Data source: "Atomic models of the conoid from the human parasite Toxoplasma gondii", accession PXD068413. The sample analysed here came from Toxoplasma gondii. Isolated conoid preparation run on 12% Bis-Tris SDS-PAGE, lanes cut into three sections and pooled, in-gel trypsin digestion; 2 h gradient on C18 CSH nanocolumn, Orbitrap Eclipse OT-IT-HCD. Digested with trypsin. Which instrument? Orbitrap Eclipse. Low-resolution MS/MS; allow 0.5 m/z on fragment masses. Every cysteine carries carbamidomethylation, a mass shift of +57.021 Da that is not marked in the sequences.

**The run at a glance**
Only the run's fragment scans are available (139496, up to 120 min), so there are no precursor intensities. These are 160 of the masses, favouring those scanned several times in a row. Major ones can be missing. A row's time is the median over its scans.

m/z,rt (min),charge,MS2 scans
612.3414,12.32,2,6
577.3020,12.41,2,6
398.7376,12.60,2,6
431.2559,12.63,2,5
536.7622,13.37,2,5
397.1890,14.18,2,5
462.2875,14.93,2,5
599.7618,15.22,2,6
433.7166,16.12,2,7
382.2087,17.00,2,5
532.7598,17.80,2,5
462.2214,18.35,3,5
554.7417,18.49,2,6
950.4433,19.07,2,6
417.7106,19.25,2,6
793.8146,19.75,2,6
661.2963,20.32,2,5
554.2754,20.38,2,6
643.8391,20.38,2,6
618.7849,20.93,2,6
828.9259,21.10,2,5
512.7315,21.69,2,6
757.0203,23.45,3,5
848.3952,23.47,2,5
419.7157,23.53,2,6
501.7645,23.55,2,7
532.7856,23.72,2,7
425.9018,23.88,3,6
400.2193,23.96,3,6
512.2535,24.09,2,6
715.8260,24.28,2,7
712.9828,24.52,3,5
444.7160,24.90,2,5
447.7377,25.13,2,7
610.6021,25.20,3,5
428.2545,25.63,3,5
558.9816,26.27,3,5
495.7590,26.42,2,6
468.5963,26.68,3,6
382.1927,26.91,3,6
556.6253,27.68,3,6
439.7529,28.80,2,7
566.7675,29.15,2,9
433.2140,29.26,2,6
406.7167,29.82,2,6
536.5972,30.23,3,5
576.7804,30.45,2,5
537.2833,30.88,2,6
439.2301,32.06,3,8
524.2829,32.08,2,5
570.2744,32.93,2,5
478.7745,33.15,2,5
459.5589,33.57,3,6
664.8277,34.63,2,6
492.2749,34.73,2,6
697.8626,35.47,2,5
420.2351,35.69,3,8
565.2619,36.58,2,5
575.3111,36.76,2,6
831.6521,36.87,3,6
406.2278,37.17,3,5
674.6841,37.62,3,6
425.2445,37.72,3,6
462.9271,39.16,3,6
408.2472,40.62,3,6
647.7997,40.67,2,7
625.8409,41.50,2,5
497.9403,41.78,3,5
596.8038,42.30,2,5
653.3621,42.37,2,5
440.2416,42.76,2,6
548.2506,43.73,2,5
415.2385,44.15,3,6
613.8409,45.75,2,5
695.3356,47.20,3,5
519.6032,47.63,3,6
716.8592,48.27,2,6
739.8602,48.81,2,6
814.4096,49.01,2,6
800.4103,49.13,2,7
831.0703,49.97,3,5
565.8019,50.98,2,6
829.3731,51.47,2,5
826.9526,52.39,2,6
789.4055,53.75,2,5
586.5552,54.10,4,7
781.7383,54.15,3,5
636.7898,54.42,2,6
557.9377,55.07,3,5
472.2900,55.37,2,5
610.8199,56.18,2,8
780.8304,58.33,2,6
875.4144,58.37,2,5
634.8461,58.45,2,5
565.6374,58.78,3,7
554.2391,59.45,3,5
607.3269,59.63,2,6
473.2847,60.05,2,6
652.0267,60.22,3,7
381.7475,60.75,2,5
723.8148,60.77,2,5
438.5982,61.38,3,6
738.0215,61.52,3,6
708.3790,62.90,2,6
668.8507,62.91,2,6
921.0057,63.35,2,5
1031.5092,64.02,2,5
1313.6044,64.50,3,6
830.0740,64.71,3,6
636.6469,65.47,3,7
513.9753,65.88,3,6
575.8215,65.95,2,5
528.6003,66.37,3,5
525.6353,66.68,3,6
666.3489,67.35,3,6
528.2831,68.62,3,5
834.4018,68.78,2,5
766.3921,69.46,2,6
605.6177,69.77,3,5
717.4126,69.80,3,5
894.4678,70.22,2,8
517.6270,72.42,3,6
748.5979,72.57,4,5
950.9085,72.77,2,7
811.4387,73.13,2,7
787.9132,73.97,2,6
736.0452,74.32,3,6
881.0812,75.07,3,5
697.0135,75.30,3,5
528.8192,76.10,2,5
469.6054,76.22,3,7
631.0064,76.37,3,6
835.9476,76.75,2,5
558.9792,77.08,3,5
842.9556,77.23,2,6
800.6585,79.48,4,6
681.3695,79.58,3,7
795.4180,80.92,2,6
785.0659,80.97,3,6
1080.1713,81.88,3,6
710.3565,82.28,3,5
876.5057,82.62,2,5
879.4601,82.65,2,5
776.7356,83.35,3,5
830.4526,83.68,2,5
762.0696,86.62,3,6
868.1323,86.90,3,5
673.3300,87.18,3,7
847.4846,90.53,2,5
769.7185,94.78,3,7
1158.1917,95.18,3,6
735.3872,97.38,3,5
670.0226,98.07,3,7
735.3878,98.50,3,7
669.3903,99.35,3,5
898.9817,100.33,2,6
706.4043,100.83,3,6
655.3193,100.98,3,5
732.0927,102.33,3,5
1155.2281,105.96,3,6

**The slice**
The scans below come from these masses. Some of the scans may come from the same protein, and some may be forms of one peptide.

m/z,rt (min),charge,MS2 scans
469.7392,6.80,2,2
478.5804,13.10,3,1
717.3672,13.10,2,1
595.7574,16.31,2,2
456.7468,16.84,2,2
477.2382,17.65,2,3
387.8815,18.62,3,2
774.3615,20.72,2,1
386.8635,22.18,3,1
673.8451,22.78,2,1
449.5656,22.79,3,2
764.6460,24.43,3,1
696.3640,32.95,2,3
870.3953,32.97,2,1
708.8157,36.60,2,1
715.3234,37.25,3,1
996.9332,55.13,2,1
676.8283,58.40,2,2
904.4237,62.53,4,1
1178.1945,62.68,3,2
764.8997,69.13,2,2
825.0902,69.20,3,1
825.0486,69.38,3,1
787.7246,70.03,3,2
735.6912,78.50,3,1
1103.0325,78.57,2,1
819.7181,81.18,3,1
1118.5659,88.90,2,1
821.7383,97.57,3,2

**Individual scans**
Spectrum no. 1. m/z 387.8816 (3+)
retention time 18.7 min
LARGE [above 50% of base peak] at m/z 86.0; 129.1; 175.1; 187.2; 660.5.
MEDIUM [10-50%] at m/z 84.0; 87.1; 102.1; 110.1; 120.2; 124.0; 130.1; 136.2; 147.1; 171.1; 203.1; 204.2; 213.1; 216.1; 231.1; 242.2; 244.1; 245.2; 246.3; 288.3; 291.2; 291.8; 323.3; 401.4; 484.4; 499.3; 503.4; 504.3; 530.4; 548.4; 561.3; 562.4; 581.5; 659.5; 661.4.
Labelled peaks: nothing assigned
Top hit: unassigned

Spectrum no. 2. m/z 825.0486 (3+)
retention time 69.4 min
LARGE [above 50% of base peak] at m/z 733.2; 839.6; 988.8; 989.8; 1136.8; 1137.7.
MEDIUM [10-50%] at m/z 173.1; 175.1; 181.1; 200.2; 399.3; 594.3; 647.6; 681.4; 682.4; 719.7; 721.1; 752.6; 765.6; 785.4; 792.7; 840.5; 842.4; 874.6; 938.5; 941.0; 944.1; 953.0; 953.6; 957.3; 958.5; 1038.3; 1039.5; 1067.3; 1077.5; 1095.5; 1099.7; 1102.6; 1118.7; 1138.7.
Labelled peaks: y1 = 175.1; y5 = 594.3; y6 = 681.4; y7 = 752.6; y8 = 839.6; y9 = 938.5; y11 = 1136.8; b2 = 173.1; b8 = 765.6; b11 = 1095.5; y11-18 = 1118.7; y8 isotope = 840.5; y11 isotope = 1137.7
Top hit: TATDASAM(ox)GCLLEPTVSASGFSQR (0.90)

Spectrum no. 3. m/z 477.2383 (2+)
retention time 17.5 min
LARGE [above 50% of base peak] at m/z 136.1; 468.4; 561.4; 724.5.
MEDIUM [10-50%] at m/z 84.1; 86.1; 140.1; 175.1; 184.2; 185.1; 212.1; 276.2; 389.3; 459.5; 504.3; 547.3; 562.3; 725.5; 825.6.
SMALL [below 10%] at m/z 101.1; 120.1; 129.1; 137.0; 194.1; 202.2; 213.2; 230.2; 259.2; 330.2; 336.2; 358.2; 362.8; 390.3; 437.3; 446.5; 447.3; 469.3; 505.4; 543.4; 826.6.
Labelled peaks: y1 = 175.1; y2 = 276.2; y3 = 389.3; y4 = 504.3; y5 = 561.4; y6 = 724.5; y6^2+ = 362.8; y7 = 825.6; b2 = 230.2; y2-17 = 259.2; y5-18 = 543.4; b2-18 = 212.1; b5-18 = 547.3; a1 = 101.1; a2 = 202.2; prec-18^2+ = 468.4; immonium L/I = 86.1; immonium Y = 136.1; y3 isotope = 390.3; y4 isotope = 505.4; y5 isotope = 562.3; y6 isotope = 725.5; y7 isotope = 826.6
Top hit: QTYGDITR (0.99)

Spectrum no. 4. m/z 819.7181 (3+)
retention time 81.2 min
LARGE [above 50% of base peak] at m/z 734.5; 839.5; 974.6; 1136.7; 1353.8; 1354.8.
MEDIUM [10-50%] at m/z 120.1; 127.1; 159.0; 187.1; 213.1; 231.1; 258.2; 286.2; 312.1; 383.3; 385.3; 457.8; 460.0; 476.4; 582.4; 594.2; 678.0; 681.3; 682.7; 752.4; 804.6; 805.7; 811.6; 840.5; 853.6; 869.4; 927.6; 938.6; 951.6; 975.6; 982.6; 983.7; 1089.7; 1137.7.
Against scan 2, this peptide measures about 15.99 Da lighter. Shared peaks include that scan's y5, y6, y7, y8, y9 and y11.
Labelled peaks: y5 = 594.2; y6 = 681.3; y7 = 752.4; y8 = 839.5; y9 = 938.6; y11 = 1136.7; b17^2+ = 853.6; immonium F = 120.1; y8 isotope = 840.5; y11 isotope = 1137.7
Top hit: TATDASAMGCLLEPTVSASGFSQR (0.90)

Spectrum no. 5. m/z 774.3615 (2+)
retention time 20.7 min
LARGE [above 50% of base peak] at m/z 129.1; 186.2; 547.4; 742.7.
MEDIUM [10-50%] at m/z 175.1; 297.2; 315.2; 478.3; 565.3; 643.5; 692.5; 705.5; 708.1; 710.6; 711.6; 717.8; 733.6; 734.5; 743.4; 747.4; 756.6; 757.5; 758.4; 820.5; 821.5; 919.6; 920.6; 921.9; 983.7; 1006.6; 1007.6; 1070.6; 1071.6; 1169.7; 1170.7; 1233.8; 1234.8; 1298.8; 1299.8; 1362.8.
Labelled peaks: y1 = 175.1; y5 = 692.5; y6 = 820.5; y7 = 983.7; y8 = 1070.6; y9 = 1233.8; y10 = 1362.8; b2 = 186.2; b3 = 315.2; b4 = 478.3; b5 = 565.3; b3-18 = 297.2; b5-18 = 547.4; b6-18 = 710.6; y9 isotope = 1234.8
Top hit: GKEYSYQEM(ox)LQR (0.99)

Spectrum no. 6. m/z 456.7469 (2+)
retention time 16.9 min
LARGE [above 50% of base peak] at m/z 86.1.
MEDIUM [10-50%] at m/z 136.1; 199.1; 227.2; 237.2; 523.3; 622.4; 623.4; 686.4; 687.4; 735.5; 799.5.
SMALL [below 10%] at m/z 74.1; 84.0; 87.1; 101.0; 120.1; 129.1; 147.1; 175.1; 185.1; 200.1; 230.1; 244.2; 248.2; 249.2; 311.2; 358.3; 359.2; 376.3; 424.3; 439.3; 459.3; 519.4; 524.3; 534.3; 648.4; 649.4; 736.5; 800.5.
Labelled peaks: y1 = 147.1; y2 = 248.2; y3 = 376.3; y4 = 523.3; y5 = 686.4; y6 = 799.5; b2 = 227.2; y1-18 = 129.1; y3-18 = 358.3; y3-17 = 359.2; b4-18 = 519.4; b5-17 = 648.4; a2 = 199.1; immonium Y = 136.1; b5-17 isotope = 649.4; y5 isotope = 687.4; y6 isotope = 800.5
Top hit: ILYM(ox)QTK (0.99)

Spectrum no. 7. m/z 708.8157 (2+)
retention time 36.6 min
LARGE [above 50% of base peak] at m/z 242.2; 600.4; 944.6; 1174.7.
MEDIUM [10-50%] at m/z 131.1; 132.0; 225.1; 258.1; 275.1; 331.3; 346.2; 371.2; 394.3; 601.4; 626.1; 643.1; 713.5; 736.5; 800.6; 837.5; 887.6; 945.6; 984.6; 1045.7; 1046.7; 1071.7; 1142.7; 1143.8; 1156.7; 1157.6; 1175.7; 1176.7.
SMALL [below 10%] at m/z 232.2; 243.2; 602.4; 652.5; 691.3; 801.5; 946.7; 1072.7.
Labelled peaks: y3 = 394.3; y7 = 736.5; y8 = 837.5; y9 = 984.6; y10 = 1071.7; y11 = 1142.7; b2 = 275.1; b3 = 346.2; y12-18^2+ = 643.1; b2-17 = 258.1; y10 isotope = 1072.7; y11 isotope = 1143.8
Top hit: NCASFTSAALCSK (0.90)

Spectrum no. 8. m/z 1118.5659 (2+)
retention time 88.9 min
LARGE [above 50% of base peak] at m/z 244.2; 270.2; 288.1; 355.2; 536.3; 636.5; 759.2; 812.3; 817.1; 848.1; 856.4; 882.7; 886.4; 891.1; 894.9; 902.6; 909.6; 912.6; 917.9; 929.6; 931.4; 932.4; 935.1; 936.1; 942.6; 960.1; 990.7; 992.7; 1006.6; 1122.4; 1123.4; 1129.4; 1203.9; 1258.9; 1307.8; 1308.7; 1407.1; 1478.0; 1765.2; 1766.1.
Labelled peaks: y2 = 244.2; y4 = 536.3; y11 = 1307.8; y13 = 1478.0; y16 = 1765.2; b3 = 288.1; b8 = 759.2; b10 = 929.6; b3-18 = 270.2; y11 isotope = 1308.7; y16 isotope = 1766.1
Top hit: DTALATGEAVSEETLLVYEPK (0.90)

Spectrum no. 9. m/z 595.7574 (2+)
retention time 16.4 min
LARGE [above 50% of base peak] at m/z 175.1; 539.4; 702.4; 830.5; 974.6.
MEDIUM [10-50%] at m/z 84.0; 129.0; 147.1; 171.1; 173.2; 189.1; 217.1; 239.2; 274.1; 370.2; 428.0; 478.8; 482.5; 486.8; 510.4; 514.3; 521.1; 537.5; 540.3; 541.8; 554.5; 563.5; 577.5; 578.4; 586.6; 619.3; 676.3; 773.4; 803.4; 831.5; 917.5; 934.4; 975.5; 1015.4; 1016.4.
Labelled peaks: y1 = 175.1; y4 = 482.5; y5 = 539.4; y6 = 702.4; y7 = 773.4; y8 = 830.5; y9 = 917.5; y10 = 974.6; b2 = 217.1; b3 = 274.1; b11 = 1016.4; a2 = 189.1; prec-18^2+ = 586.6; y5 isotope = 540.3; y8 isotope = 831.5; y10 isotope = 975.5
Top hit: TDGSGAYGSYGR (0.99)

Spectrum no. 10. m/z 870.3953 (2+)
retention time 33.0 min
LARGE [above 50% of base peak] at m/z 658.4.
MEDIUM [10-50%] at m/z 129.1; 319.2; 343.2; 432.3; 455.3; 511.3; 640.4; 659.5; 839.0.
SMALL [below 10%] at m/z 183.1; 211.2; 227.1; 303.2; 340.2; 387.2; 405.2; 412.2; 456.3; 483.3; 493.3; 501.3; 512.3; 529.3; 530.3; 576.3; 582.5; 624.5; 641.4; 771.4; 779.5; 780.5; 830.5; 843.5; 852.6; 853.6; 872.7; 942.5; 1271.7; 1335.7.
Labelled peaks: y4 = 582.5; y6 = 843.5; y7 = 942.5; y10 = 1335.7; b3 = 405.2; y1-18 = 129.1; b3-18 = 387.2
Top hit: KYITEYVTCQM(ox)CK (0.90)

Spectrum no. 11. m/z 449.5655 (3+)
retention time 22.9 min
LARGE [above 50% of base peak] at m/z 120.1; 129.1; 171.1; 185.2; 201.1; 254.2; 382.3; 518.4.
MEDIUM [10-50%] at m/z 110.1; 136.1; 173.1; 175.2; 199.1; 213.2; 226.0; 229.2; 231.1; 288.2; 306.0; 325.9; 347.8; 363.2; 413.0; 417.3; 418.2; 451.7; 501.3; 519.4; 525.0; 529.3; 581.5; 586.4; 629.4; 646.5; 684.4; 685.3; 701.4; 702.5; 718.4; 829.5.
Labelled peaks: y1 = 175.2; y2 = 288.2; y3 = 417.3; y4 = 518.4; y5 = 646.5; b2 = 254.2; b3 = 382.3; b4 = 529.3; b5 = 586.4; b6 = 701.4; b7 = 829.5; b6-17 = 684.4; a1 = 129.1; y4-17 or a4 = 501.3; immonium F = 120.1; y4 isotope = 519.4; b6 isotope = 702.5
Top hit: RPQFGDQTELR (0.99)

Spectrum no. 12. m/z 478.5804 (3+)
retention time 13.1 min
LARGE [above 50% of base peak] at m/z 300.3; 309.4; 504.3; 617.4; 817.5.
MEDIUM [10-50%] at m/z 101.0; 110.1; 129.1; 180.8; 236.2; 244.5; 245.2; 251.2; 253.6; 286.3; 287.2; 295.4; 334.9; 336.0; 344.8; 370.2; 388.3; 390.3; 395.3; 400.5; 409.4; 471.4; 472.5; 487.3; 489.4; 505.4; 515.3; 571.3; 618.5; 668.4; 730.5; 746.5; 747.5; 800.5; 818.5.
Labelled peaks: y3 = 390.3; y4 = 504.3; y6 = 746.5; y10^3+ = 395.3; b2 = 251.2; b3 = 388.3; b4 = 489.4; b6^2+ = 344.8; y4-17 = 487.3; b3-18 = 370.2; b4-18 = 471.4; y2-17 or b4^2+ = 245.2; b5^2+ or y5^2+ = 309.4; b7-18^2+ or y7-18^2+ = 400.5; b7^2+ or y7^2+ = 409.4; y5 or b5 = 617.4; y7-17 or b7-17 = 800.5; y7 or b7 = 817.5; immonium H = 110.1; y4 isotope = 505.4; y6 isotope = 747.5
Top hit: HLHTQAEINQSR (0.99)

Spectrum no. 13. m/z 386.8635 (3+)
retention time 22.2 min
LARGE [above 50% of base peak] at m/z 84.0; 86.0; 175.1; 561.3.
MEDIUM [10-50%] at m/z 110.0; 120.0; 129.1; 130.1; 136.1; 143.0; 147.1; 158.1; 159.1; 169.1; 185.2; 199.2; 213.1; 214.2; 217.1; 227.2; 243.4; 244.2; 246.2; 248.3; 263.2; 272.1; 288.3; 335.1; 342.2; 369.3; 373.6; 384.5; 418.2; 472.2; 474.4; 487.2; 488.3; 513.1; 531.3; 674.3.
Labelled peaks: nothing assigned
Top hit: unknown

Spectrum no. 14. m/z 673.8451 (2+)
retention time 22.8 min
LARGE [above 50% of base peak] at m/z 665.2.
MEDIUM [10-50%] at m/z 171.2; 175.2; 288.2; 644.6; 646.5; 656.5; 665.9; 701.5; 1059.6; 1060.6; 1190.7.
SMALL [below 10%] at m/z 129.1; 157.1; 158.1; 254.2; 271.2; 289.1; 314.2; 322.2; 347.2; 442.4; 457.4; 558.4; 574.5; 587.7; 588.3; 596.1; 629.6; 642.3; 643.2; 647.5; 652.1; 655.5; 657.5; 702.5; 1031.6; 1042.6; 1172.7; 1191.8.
Same neutral mass as scan 11, at another charge and at about the same time. Shared peaks include scan 11's b2, b6, y1, y2 and y5.
Labelled peaks: y1 = 175.2; y2 = 288.2; y5 = 646.5; y10 = 1190.7; y10^2+ = 596.1; b2 = 254.2; b6 = 701.5; b9 = 1059.6; y1-18 = 157.1; y2-17 = 271.2; b9-17 = 1042.6; a1 = 129.1; a5 = 558.4; a9 = 1031.6; prec-18^2+ = 665.2; y5 isotope = 647.5; b6 isotope = 702.5; b9 isotope = 1060.6; y10 isotope = 1191.8
Top hit: RPQFGDQTELR (0.99)

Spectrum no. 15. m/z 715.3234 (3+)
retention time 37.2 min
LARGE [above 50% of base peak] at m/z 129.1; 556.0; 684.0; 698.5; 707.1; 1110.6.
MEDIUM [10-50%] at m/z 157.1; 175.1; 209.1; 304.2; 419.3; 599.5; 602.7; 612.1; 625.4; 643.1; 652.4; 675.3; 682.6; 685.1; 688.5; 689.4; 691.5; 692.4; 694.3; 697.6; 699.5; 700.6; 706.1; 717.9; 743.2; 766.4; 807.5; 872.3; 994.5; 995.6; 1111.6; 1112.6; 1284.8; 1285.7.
Labelled peaks: y1 = 175.1; y2 = 304.2; y3 = 419.3; y6 = 766.4; y9 = 1110.6; y10^2+ = 599.5; y11 = 1284.8; y11^2+ = 643.1; y13^2+ = 743.2; y14^2+ = 807.5; y15^2+ = 872.3; y18^2+ = 994.5; b2 = 157.1; y5-17 = 652.4; y8-18 = 995.6; a2 = 129.1; y9^2+ or y4 = 556.0; y9 isotope = 1111.6; y11 isotope = 1285.7
Top hit: GVSSAEETVSSPCSPLHDER (0.99)

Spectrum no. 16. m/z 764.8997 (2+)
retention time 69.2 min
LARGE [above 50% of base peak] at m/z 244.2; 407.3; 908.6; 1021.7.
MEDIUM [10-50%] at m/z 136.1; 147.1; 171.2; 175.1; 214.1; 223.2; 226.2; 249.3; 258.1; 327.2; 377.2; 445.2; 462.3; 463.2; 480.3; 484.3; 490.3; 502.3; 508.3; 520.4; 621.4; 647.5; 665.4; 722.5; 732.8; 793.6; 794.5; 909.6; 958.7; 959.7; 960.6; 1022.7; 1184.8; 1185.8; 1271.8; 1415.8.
Labelled peaks: y1 = 147.1; y2 = 244.2; y3 = 407.3; y4 = 520.4; y6 = 722.5; y7 = 793.6; y8 = 908.6; y9 = 1021.7; y10 = 1184.8; y11 = 1271.8; y13 = 1415.8; b2 = 171.2; b3 = 258.1; b5 = 508.3; y2-18 = 226.2; b4-18 = 327.2; b5-18 = 490.3; a5 = 480.3; y4-18 or y9-18^2+ = 502.3; y5 or b6 = 621.4; immonium Y = 136.1; y7 isotope = 794.5; y8 isotope = 909.6; y9 isotope = 1022.7; y10 isotope = 1185.8
Top hit: LGSSYLDATTLYPK (0.99)

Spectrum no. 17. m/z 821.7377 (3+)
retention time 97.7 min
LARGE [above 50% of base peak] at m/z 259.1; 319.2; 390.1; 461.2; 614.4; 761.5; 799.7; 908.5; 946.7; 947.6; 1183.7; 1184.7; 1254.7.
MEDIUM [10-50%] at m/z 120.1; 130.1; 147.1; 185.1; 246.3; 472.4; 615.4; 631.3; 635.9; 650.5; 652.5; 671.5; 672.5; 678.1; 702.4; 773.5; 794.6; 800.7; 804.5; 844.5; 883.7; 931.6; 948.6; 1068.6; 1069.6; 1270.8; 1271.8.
Labelled peaks: y6 = 631.3; y7 = 702.4; y8 = 773.5; y10 = 931.6; b5 = 650.5; y9 or b7 = 844.5; immonium F = 120.1
Top hit: FM(ox)QNLPPEFAEVLSAAAGNSPTR (0.90)

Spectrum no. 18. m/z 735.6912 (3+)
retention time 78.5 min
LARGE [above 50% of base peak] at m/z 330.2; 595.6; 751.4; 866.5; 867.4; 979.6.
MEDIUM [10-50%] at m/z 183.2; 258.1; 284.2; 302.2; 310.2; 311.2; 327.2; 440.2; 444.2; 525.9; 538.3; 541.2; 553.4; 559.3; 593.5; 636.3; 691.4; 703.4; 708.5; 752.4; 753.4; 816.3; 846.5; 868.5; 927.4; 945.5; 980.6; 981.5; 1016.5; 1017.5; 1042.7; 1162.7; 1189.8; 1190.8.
Labelled peaks: y5 = 593.5; y7 = 751.4; y8 = 866.5; y9 = 979.6; y11 = 1189.8; y11^2+ = 595.6; b5 = 559.3; b7 = 816.3; b8 = 945.5; b9 = 1016.5; b5-18 = 541.2; b8-18 = 927.4; y7 isotope = 752.4; y9 isotope = 980.6; y11 isotope = 1190.8
Top hit: ETEQAQEEAPIIDGTGELFK (0.90)

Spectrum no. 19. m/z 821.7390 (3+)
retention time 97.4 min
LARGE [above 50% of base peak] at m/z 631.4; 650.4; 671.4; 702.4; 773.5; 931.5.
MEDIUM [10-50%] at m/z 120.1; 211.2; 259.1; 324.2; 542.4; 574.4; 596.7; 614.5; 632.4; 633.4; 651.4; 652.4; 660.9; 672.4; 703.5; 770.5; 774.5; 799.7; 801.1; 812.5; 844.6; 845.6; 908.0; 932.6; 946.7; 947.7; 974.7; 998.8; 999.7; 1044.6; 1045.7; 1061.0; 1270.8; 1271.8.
The same precursor as scan 17 and at about the same time. Recurring here: scan 17's b5, y6, y7, y8 and y10.
Labelled peaks: y5 = 574.4; y6 = 631.4; y7 = 702.4; y8 = 773.5; y10 = 931.5; y11 = 1044.6; b5 = 650.4; b11^2+ = 660.9; y9 or b7 = 844.6; immonium F = 120.1; b5 isotope = 651.4; y7 isotope = 703.5; y8 isotope = 774.5; y10 isotope = 932.6; y11 isotope = 1045.7
Top hit: FM(ox)QNLPPEFAEVLSAAAGNSPTR (0.90)

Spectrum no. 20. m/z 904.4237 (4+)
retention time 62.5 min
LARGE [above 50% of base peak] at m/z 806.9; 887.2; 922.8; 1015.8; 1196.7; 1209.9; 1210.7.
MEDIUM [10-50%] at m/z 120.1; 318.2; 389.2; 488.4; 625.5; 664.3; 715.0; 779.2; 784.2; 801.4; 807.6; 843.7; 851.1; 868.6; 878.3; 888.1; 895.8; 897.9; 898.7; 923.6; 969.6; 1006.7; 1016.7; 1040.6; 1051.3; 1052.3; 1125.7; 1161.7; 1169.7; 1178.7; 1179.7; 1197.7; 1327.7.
Labelled peaks: y6 = 488.4; y7 = 625.5; y10 = 969.6; y11 = 1040.6; y12 = 1169.7; y14 = 1327.7; y15^2+ = 715.0; y17^2+ = 779.2; y18^2+ = 843.7; y19^2+ = 887.2; y20^2+ = 922.8; y21^2+ = 1015.8; y22^2+ = 1051.3; y25^2+ = 1209.9; y25^3+ = 806.9; b9 = 868.6; b12 = 1125.7; b13 = 1196.7; y21-18^2+ = 1006.7; b13-18 or b25-18^2+ = 1178.7; immonium F = 120.1; b13 isotope = 1197.7
Top hit: AAFQGAGHQLGSAPGYAWASEGATSAEASEQHGGLGGK picked at isotope +1 (0.90)

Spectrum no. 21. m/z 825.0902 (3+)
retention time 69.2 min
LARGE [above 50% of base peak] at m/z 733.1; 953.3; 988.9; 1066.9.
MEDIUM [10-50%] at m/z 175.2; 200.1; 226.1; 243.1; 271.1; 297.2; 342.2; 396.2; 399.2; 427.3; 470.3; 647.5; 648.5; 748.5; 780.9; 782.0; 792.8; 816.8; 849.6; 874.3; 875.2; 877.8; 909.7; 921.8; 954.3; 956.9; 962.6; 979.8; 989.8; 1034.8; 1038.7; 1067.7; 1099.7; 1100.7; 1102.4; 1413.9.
Labelled peaks: y1 = 175.2; y5 = 647.5; y6 = 748.5; y7 = 849.6; y9 = 1099.7; y12 = 1413.9; y13^2+ = 780.9; y15^2+ = 874.3; y16^2+ = 909.7; y17^2+ = 953.3; y18^2+ = 988.9; y20^2+ = 1066.9; y21^2+ = 1102.4; b3 = 200.1; b4 = 271.1; b5 = 342.2; b6 = 399.2; y18-18^2+ = 979.8; a4 = 243.1; a7 = 470.3; y8 or b21^2+ = 962.6
Top hit: GAAAAGVASAVSM(ox)GQEHLTTPYVLR (0.99)

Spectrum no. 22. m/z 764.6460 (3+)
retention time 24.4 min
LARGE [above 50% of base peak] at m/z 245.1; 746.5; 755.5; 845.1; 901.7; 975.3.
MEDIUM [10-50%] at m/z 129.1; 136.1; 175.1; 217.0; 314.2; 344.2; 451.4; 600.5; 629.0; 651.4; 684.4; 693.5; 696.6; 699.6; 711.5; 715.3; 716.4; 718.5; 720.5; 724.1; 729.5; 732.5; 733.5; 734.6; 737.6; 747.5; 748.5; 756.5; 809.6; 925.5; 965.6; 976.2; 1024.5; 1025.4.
Labelled peaks: y1 = 175.1; y7 = 925.5; y11^2+ = 729.5; y12^2+ = 809.6; y13^2+ = 845.1; y14^2+ = 901.7; y15^2+ = 975.3; y16^2+ = 1024.5; b2 = 245.1; b3 = 344.2; b11^2+ = 684.4; y11-18^2+ or y17-18^3+ = 720.5
Top hit: DEVFLACHEHESNTCCQR (0.99)

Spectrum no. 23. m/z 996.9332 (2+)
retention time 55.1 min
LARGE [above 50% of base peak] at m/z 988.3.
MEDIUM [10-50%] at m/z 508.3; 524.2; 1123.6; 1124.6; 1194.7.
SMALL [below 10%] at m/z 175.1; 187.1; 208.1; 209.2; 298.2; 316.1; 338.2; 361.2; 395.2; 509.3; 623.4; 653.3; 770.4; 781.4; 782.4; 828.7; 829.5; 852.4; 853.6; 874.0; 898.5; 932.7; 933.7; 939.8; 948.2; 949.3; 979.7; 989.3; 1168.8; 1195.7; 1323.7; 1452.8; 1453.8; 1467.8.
Labelled peaks: y1 = 175.1; y3 = 361.2; y4 = 508.3; y5 = 623.4; y6 = 770.4; y7 = 898.5; y9 = 1123.6; y10 = 1194.7; y11 = 1323.7; y12 = 1452.8; b2-18 = 208.1; b2-17 = 209.2; b3-17 = 338.2; b4-17 = 395.2; b5-17 = 524.2; b6-17 = 653.3; b7-18 = 781.4; b8-18 = 852.4; b13-18 = 1467.8; prec-18^2+ = 988.3; y4 isotope = 509.3; y9 isotope = 1124.6; y12 isotope = 1453.8
Top hit: QPEGEEEAPQQFDFGER (0.99)

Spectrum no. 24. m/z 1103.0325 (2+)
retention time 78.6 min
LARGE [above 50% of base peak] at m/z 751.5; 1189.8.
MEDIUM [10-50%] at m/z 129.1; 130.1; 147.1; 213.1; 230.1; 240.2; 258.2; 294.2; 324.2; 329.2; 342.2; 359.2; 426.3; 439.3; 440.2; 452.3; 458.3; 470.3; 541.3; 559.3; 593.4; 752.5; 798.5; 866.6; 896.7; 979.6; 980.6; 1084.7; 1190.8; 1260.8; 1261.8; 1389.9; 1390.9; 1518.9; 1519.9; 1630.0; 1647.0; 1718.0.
The same neutral mass as scan 18, at another charge and at about the same time. Recurring here: that scan's b5, y5, y7, y8, y9 and y11.
Labelled peaks: y1 = 147.1; y2 = 294.2; y5 = 593.4; y7 = 751.5; y8 = 866.6; y9 = 979.6; y11 = 1189.8; y12 = 1260.8; y13 = 1389.9; y14 = 1518.9; y15 = 1647.0; y16 = 1718.0; b5 = 559.3; y15-17 = 1630.0; b2-18 = 213.1; b3-18 = 342.2; b4-18 = 470.3; b5-18 = 541.3; b7-18 = 798.5; y7 isotope = 752.5; y9 isotope = 980.6; y11 isotope = 1190.8; y12 isotope = 1261.8; y13 isotope = 1390.9; y14 isotope = 1519.9
Top hit: ETEQAQEEAPIIDGTGELFK (0.99)

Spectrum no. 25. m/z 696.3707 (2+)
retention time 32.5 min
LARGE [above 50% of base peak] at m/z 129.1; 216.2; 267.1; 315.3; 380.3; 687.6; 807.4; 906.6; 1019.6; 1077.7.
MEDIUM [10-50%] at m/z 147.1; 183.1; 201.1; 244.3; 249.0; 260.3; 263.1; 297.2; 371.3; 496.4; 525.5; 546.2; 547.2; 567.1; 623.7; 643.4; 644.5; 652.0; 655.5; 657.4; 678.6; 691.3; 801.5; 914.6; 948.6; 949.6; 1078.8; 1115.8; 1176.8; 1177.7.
Labelled peaks: y1 = 147.1; y2 = 260.3; y4 = 525.5; y6 = 801.5; y7 = 948.6; y8 = 1077.7; y9 = 1176.8; b2 = 216.2; b3 = 315.3; b9^2+ = 567.1; y1-18 = 129.1; y3-17 = 371.3; b3-18 = 297.2; prec-18^2+ = 687.6; y7 isotope = 949.6; y8 isotope = 1078.8; y9 isotope = 1177.7
Top hit: SKVEFFEHQLK (0.99)

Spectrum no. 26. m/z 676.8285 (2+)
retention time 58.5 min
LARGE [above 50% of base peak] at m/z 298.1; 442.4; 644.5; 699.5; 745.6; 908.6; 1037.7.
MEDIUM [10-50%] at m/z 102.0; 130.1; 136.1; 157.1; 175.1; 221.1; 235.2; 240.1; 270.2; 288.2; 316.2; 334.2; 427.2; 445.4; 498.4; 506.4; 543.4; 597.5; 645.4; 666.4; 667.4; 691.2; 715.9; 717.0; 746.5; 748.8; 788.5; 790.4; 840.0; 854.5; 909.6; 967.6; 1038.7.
Labelled peaks: y1 = 175.1; y4 = 442.4; y5 = 543.4; y6 = 644.5; y7 = 745.6; y8 = 908.6; y9 = 1037.7; b2 = 316.2; b3 = 445.4; b2-18 = 298.1; b3-18 = 427.2; a2 = 288.2; immonium Y = 136.1; y6 isotope = 645.4; y7 isotope = 746.5; y8 isotope = 909.6; y9 isotope = 1038.7
Top hit: EWEYTTTPLGR (0.99)

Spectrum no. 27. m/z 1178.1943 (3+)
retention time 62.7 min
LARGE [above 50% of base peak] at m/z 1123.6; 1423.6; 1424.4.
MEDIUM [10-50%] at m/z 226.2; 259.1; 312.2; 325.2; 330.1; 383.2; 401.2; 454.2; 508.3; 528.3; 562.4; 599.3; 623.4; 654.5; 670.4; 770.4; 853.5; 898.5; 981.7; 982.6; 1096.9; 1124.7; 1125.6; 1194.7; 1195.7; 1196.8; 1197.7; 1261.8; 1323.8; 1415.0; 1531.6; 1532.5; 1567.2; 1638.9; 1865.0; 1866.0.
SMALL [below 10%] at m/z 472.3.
Compared with scan 23, this peptide measures about 1539.71 Da heavier. Recurring here: scan 23's y4, y5, y6, y7, y9, y10 and y11.
Labelled peaks: y4 = 508.3; y5 = 623.4; y6 = 770.4; y7 = 898.5; y9 = 1123.6; y9^2+ = 562.4; y10 = 1194.7; y11 = 1323.8; y14 = 1638.9; y16 = 1865.0; y25^2+ = 1423.6; y27^2+ = 1531.6; b2 = 259.1; b3 = 330.1; b4 = 401.2; b5 = 472.3; b4-18 = 383.2; b5-18 = 454.2; b7-18 = 670.4; b3-18 or y5^2+ = 312.2; y19^2+ or b21-18^2+ = 1096.9; y21^2+ or b23-18^2+ = 1196.8; y9 isotope = 1124.7; y10 isotope = 1195.7; y16 isotope = 1866.0
Top hit: EEAAASEPQVEAEAKQPEGEEEAPQQFDFGER (0.99)

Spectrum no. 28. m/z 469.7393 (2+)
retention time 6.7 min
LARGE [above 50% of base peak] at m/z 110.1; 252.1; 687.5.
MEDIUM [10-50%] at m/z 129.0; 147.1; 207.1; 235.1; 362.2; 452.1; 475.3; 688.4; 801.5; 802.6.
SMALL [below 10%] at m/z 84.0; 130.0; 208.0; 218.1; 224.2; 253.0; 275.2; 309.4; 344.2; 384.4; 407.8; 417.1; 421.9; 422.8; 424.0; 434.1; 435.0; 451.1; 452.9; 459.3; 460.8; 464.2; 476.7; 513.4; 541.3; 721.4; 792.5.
Labelled peaks: y1 = 147.1; y2 = 218.1; y3 = 275.2; y4 = 362.2; y5 = 475.3; y7 = 687.5; y8 = 801.5; b2 = 252.1; b4 = 464.2; b7 = 721.4; b8 = 792.5; y1-18 = 129.0; b2-17 = 235.1; a2 = 224.2; prec-18^2+ = 460.8; y7 isotope = 688.4; y8 isotope = 802.6
Top hit: HNPDLSGAK (0.99)

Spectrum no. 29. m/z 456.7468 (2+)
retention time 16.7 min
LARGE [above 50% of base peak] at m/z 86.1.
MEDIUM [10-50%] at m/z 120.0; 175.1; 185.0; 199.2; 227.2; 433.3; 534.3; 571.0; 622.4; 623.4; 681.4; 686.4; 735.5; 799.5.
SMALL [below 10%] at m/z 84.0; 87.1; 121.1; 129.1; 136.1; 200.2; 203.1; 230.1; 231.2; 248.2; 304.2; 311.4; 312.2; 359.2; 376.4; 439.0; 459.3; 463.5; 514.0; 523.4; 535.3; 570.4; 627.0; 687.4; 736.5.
Same precursor as scan 6 and at about the same time. Shared peaks include that scan's b2, y2, y3, y4, y5 and y6.
Labelled peaks: y2 = 248.2; y3 = 376.4; y4 = 523.4; y5 = 686.4; y6 = 799.5; b2 = 227.2; y1-18 = 129.1; y2-17 = 231.2; y3-17 = 359.2; a2 = 199.2; immonium Y = 136.1; y5 isotope = 687.4
Top hit: ILYM(ox)QTK (0.99)

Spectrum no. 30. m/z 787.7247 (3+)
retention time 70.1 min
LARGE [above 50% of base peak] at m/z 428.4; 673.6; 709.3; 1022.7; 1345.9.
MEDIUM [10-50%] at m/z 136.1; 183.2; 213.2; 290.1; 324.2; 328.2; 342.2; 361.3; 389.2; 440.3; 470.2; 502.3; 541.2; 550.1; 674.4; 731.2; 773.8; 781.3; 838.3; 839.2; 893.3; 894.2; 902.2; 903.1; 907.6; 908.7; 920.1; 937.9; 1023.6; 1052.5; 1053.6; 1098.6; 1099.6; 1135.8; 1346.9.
Relative to scan 18, this peptide measures about 156.10 Da heavier. Shifted by that mass, divided by the ion's charge: scan 18's y7 to 907.6 (y8 here), y8 to 1022.7 (y9 here), y9 to 1135.8 (y10 here), y11 to 1345.9 (y12 here), y11^2+ to 673.6 (y12^2+ here).
Labelled peaks: y8 = 907.6; y9 = 1022.7; y10 = 1135.8; y12 = 1345.9; y12^2+ = 673.6; y13^2+ = 709.3; y14^2+ = 773.8; y15^2+ = 838.3; y16^2+ = 902.2; y17^2+ = 937.9; b2-18 = 213.2; b3-18 = 342.2; b4-18 = 470.2; b5-18 = 541.2; y9 isotope = 1023.6; y12 isotope = 1346.9
Top hit: ETEQAQEEAPIIDGTGELFKR (0.90)

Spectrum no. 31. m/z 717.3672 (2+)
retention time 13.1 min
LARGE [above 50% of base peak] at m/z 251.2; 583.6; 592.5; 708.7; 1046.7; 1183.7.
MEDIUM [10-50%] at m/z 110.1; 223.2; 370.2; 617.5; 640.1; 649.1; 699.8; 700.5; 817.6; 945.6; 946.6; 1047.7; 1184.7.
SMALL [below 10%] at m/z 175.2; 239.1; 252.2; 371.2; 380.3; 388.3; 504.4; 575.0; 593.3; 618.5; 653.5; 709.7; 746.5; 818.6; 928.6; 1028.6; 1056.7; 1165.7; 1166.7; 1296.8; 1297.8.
The same neutral mass as scan 12, in a different charge state and at about the same time. Recurring here: scan 12's b2, b3, y4 and y6.
Labelled peaks: y1 = 175.2; y4 = 504.4; y6 = 746.5; y8 = 945.6; y9 = 1046.7; y10 = 1183.7; y10^2+ = 592.5; y11 = 1296.8; y11^2+ = 649.1; b2 = 251.2; b3 = 388.3; y8-17 = 928.6; y9-18 = 1028.6; y10-18 = 1165.7; y10-17 = 1166.7; y10-18^2+ = 583.6; y11-18^2+ = 640.1; b3-18 = 370.2; a2 = 223.2; y5 or b5 = 617.5; y7 or b7 = 817.6; prec-18^2+ = 708.7; b3-18 isotope = 371.2; y8 isotope = 946.6; y9 isotope = 1047.7; y10 isotope = 1184.7; y11 isotope = 1297.8
Top hit: HLHTQAEINQSR (0.99)

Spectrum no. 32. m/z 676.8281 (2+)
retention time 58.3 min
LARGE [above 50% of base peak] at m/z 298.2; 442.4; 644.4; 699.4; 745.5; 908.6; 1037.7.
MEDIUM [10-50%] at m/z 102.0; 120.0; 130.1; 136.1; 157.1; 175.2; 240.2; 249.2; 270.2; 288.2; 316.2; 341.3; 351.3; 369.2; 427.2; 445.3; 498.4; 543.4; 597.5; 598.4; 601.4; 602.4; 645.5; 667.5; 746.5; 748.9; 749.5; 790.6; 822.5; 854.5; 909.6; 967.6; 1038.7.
The same precursor as scan 26 and at about the same time. Shared peaks include scan 26's b3, y1, y4, y5, y6, y7, y8 and y9.
Labelled peaks: y1 = 175.2; y4 = 442.4; y5 = 543.4; y6 = 644.4; y7 = 745.5; y8 = 908.6; y9 = 1037.7; b2 = 316.2; b3 = 445.3; y1-18 = 157.1; b2-18 = 298.2; b3-18 = 427.2; a1 = 102.0; a2 = 288.2; immonium Y = 136.1; y6 isotope = 645.5; y7 isotope = 746.5; y8 isotope = 909.6; y9 isotope = 1038.7
Top hit: EWEYTTTPLGR (0.99)

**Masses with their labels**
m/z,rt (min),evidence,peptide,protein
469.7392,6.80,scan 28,HNPDLSGAK,"Eukaryotic initiation factor-2 beta, putative (A0A125YH36)"
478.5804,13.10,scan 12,HLHTQAEINQSR,Uncharacterized protein (A0A125YMY2)
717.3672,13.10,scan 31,HLHTQAEINQSR,Uncharacterized protein (A0A125YMY2)
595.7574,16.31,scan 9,TDGSGAYGSYGR,Folate receptor-like domain-containing protein (S8EU16)
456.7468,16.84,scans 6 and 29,ILYM(ox)QTK,Uncharacterized protein (A0A125YMY2)
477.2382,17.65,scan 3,QTYGDITR,"RER1 protein, putative (A0A125YZA5)"
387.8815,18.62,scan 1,no label,-
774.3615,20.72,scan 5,GKEYSYQEM(ox)LQR,"Eukaryotic initiation factor-2 beta, putative (A0A125YH36)"
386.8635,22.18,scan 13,no label,-
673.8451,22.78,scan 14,RPQFGDQTELR,Uncharacterized protein (A0A125YMY2)
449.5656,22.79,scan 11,RPQFGDQTELR,Uncharacterized protein (A0A125YMY2)
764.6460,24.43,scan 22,DEVFLACHEHESNTCCQR,Folate receptor-like domain-containing protein (S8EU16)
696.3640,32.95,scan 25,SKVEFFEHQLK,Uncharacterized protein (A0A125YQZ6)
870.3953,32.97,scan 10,KYITEYVTCQM(ox)CK,"Eukaryotic initiation factor-2 beta, putative (A0A125YH36)"
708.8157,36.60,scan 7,NCASFTSAALCSK,Folate receptor-like domain-containing protein (S8EU16)
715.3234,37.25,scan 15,GVSSAEETVSSPCSPLHDER,Folate receptor-like domain-containing protein (S8EU16)
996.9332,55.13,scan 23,QPEGEEEAPQQFDFGER,"Eukaryotic initiation factor-2 beta, putative (A0A125YH36)"
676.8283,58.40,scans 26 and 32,EWEYTTTPLGR,Uncharacterized protein (A0A125YMY2)
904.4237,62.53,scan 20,AAFQGAGHQLGSAPGYAWASEGATSAEASEQHGGLGGK picked at isotope +1,Folate receptor-like domain-containing protein (S8EU16)
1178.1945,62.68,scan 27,EEAAASEPQVEAEAKQPEGEEEAPQQFDFGER,"Eukaryotic initiation factor-2 beta, putative (A0A125YH36)"
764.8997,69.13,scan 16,LGSSYLDATTLYPK,"RER1 protein, putative (A0A125YZA5)"
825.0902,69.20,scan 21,GAAAAGVASAVSM(ox)GQEHLTTPYVLR,"RER1 protein, putative (A0A125YZA5)"
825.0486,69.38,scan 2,TATDASAM(ox)GCLLEPTVSASGFSQR,Uncharacterized protein (A0A125YQZ6)
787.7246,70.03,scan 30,ETEQAQEEAPIIDGTGELFKR,"Eukaryotic initiation factor-2 beta, putative (A0A125YH36)"
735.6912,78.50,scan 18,ETEQAQEEAPIIDGTGELFK,"Eukaryotic initiation factor-2 beta, putative (A0A125YH36)"
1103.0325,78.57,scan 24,ETEQAQEEAPIIDGTGELFK,"Eukaryotic initiation factor-2 beta, putative (A0A125YH36)"
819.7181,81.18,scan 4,TATDASAMGCLLEPTVSASGFSQR,Uncharacterized protein (A0A125YQZ6)
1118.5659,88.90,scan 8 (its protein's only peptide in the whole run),DTALATGEAVSEETLLVYEPK,Tyrosine specific protein phosphatases domain-containing protein (A0A125YID8) (rests on one peptide)
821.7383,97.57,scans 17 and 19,FM(ox)QNLPPEFAEVLSAAAGNSPTR,Uncharacterized protein (A0A125YQZ6)

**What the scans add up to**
- Scans 2, 4, 17, 19 and 25: 3 peptides of Uncharacterized protein (TGME49_248520, A0A125YQZ6). These scans cover residues 92-115, 166-188 and 246-256 of its 283 residues.
- Scans 3, 16 and 21: 3 peptides of RER1 protein, putative (TGME49_291300, A0A125YZA5). These scans cover residues 27-40, 176-183 and 198-222 of its 222 residues.
- Scans 5, 10, 18, 23, 24, 27, 28 and 30: 7 peptides of Eukaryotic initiation factor-2 beta, putative (TGME49_235540, A0A125YH36). These scans cover residues 8-39, 49-81, 89-97 and 170-182 of its 231 residues.
- Scans 6, 11, 12, 14, 26, 29, 31 and 32: 4 peptides of Uncharacterized protein (TGME49_307020, A0A125YMY2). These scans cover residues 200-210, 212-222, 231-242 and 252-258 of its 272 residues.
- Scans 7, 9, 15, 20 and 22: 5 peptides of Folate receptor-like domain-containing protein (TGME49_223800, S8EU16). These scans cover residues 168-185, 214-226, 342-353, 405-442 and 447-466 of its 526 residues.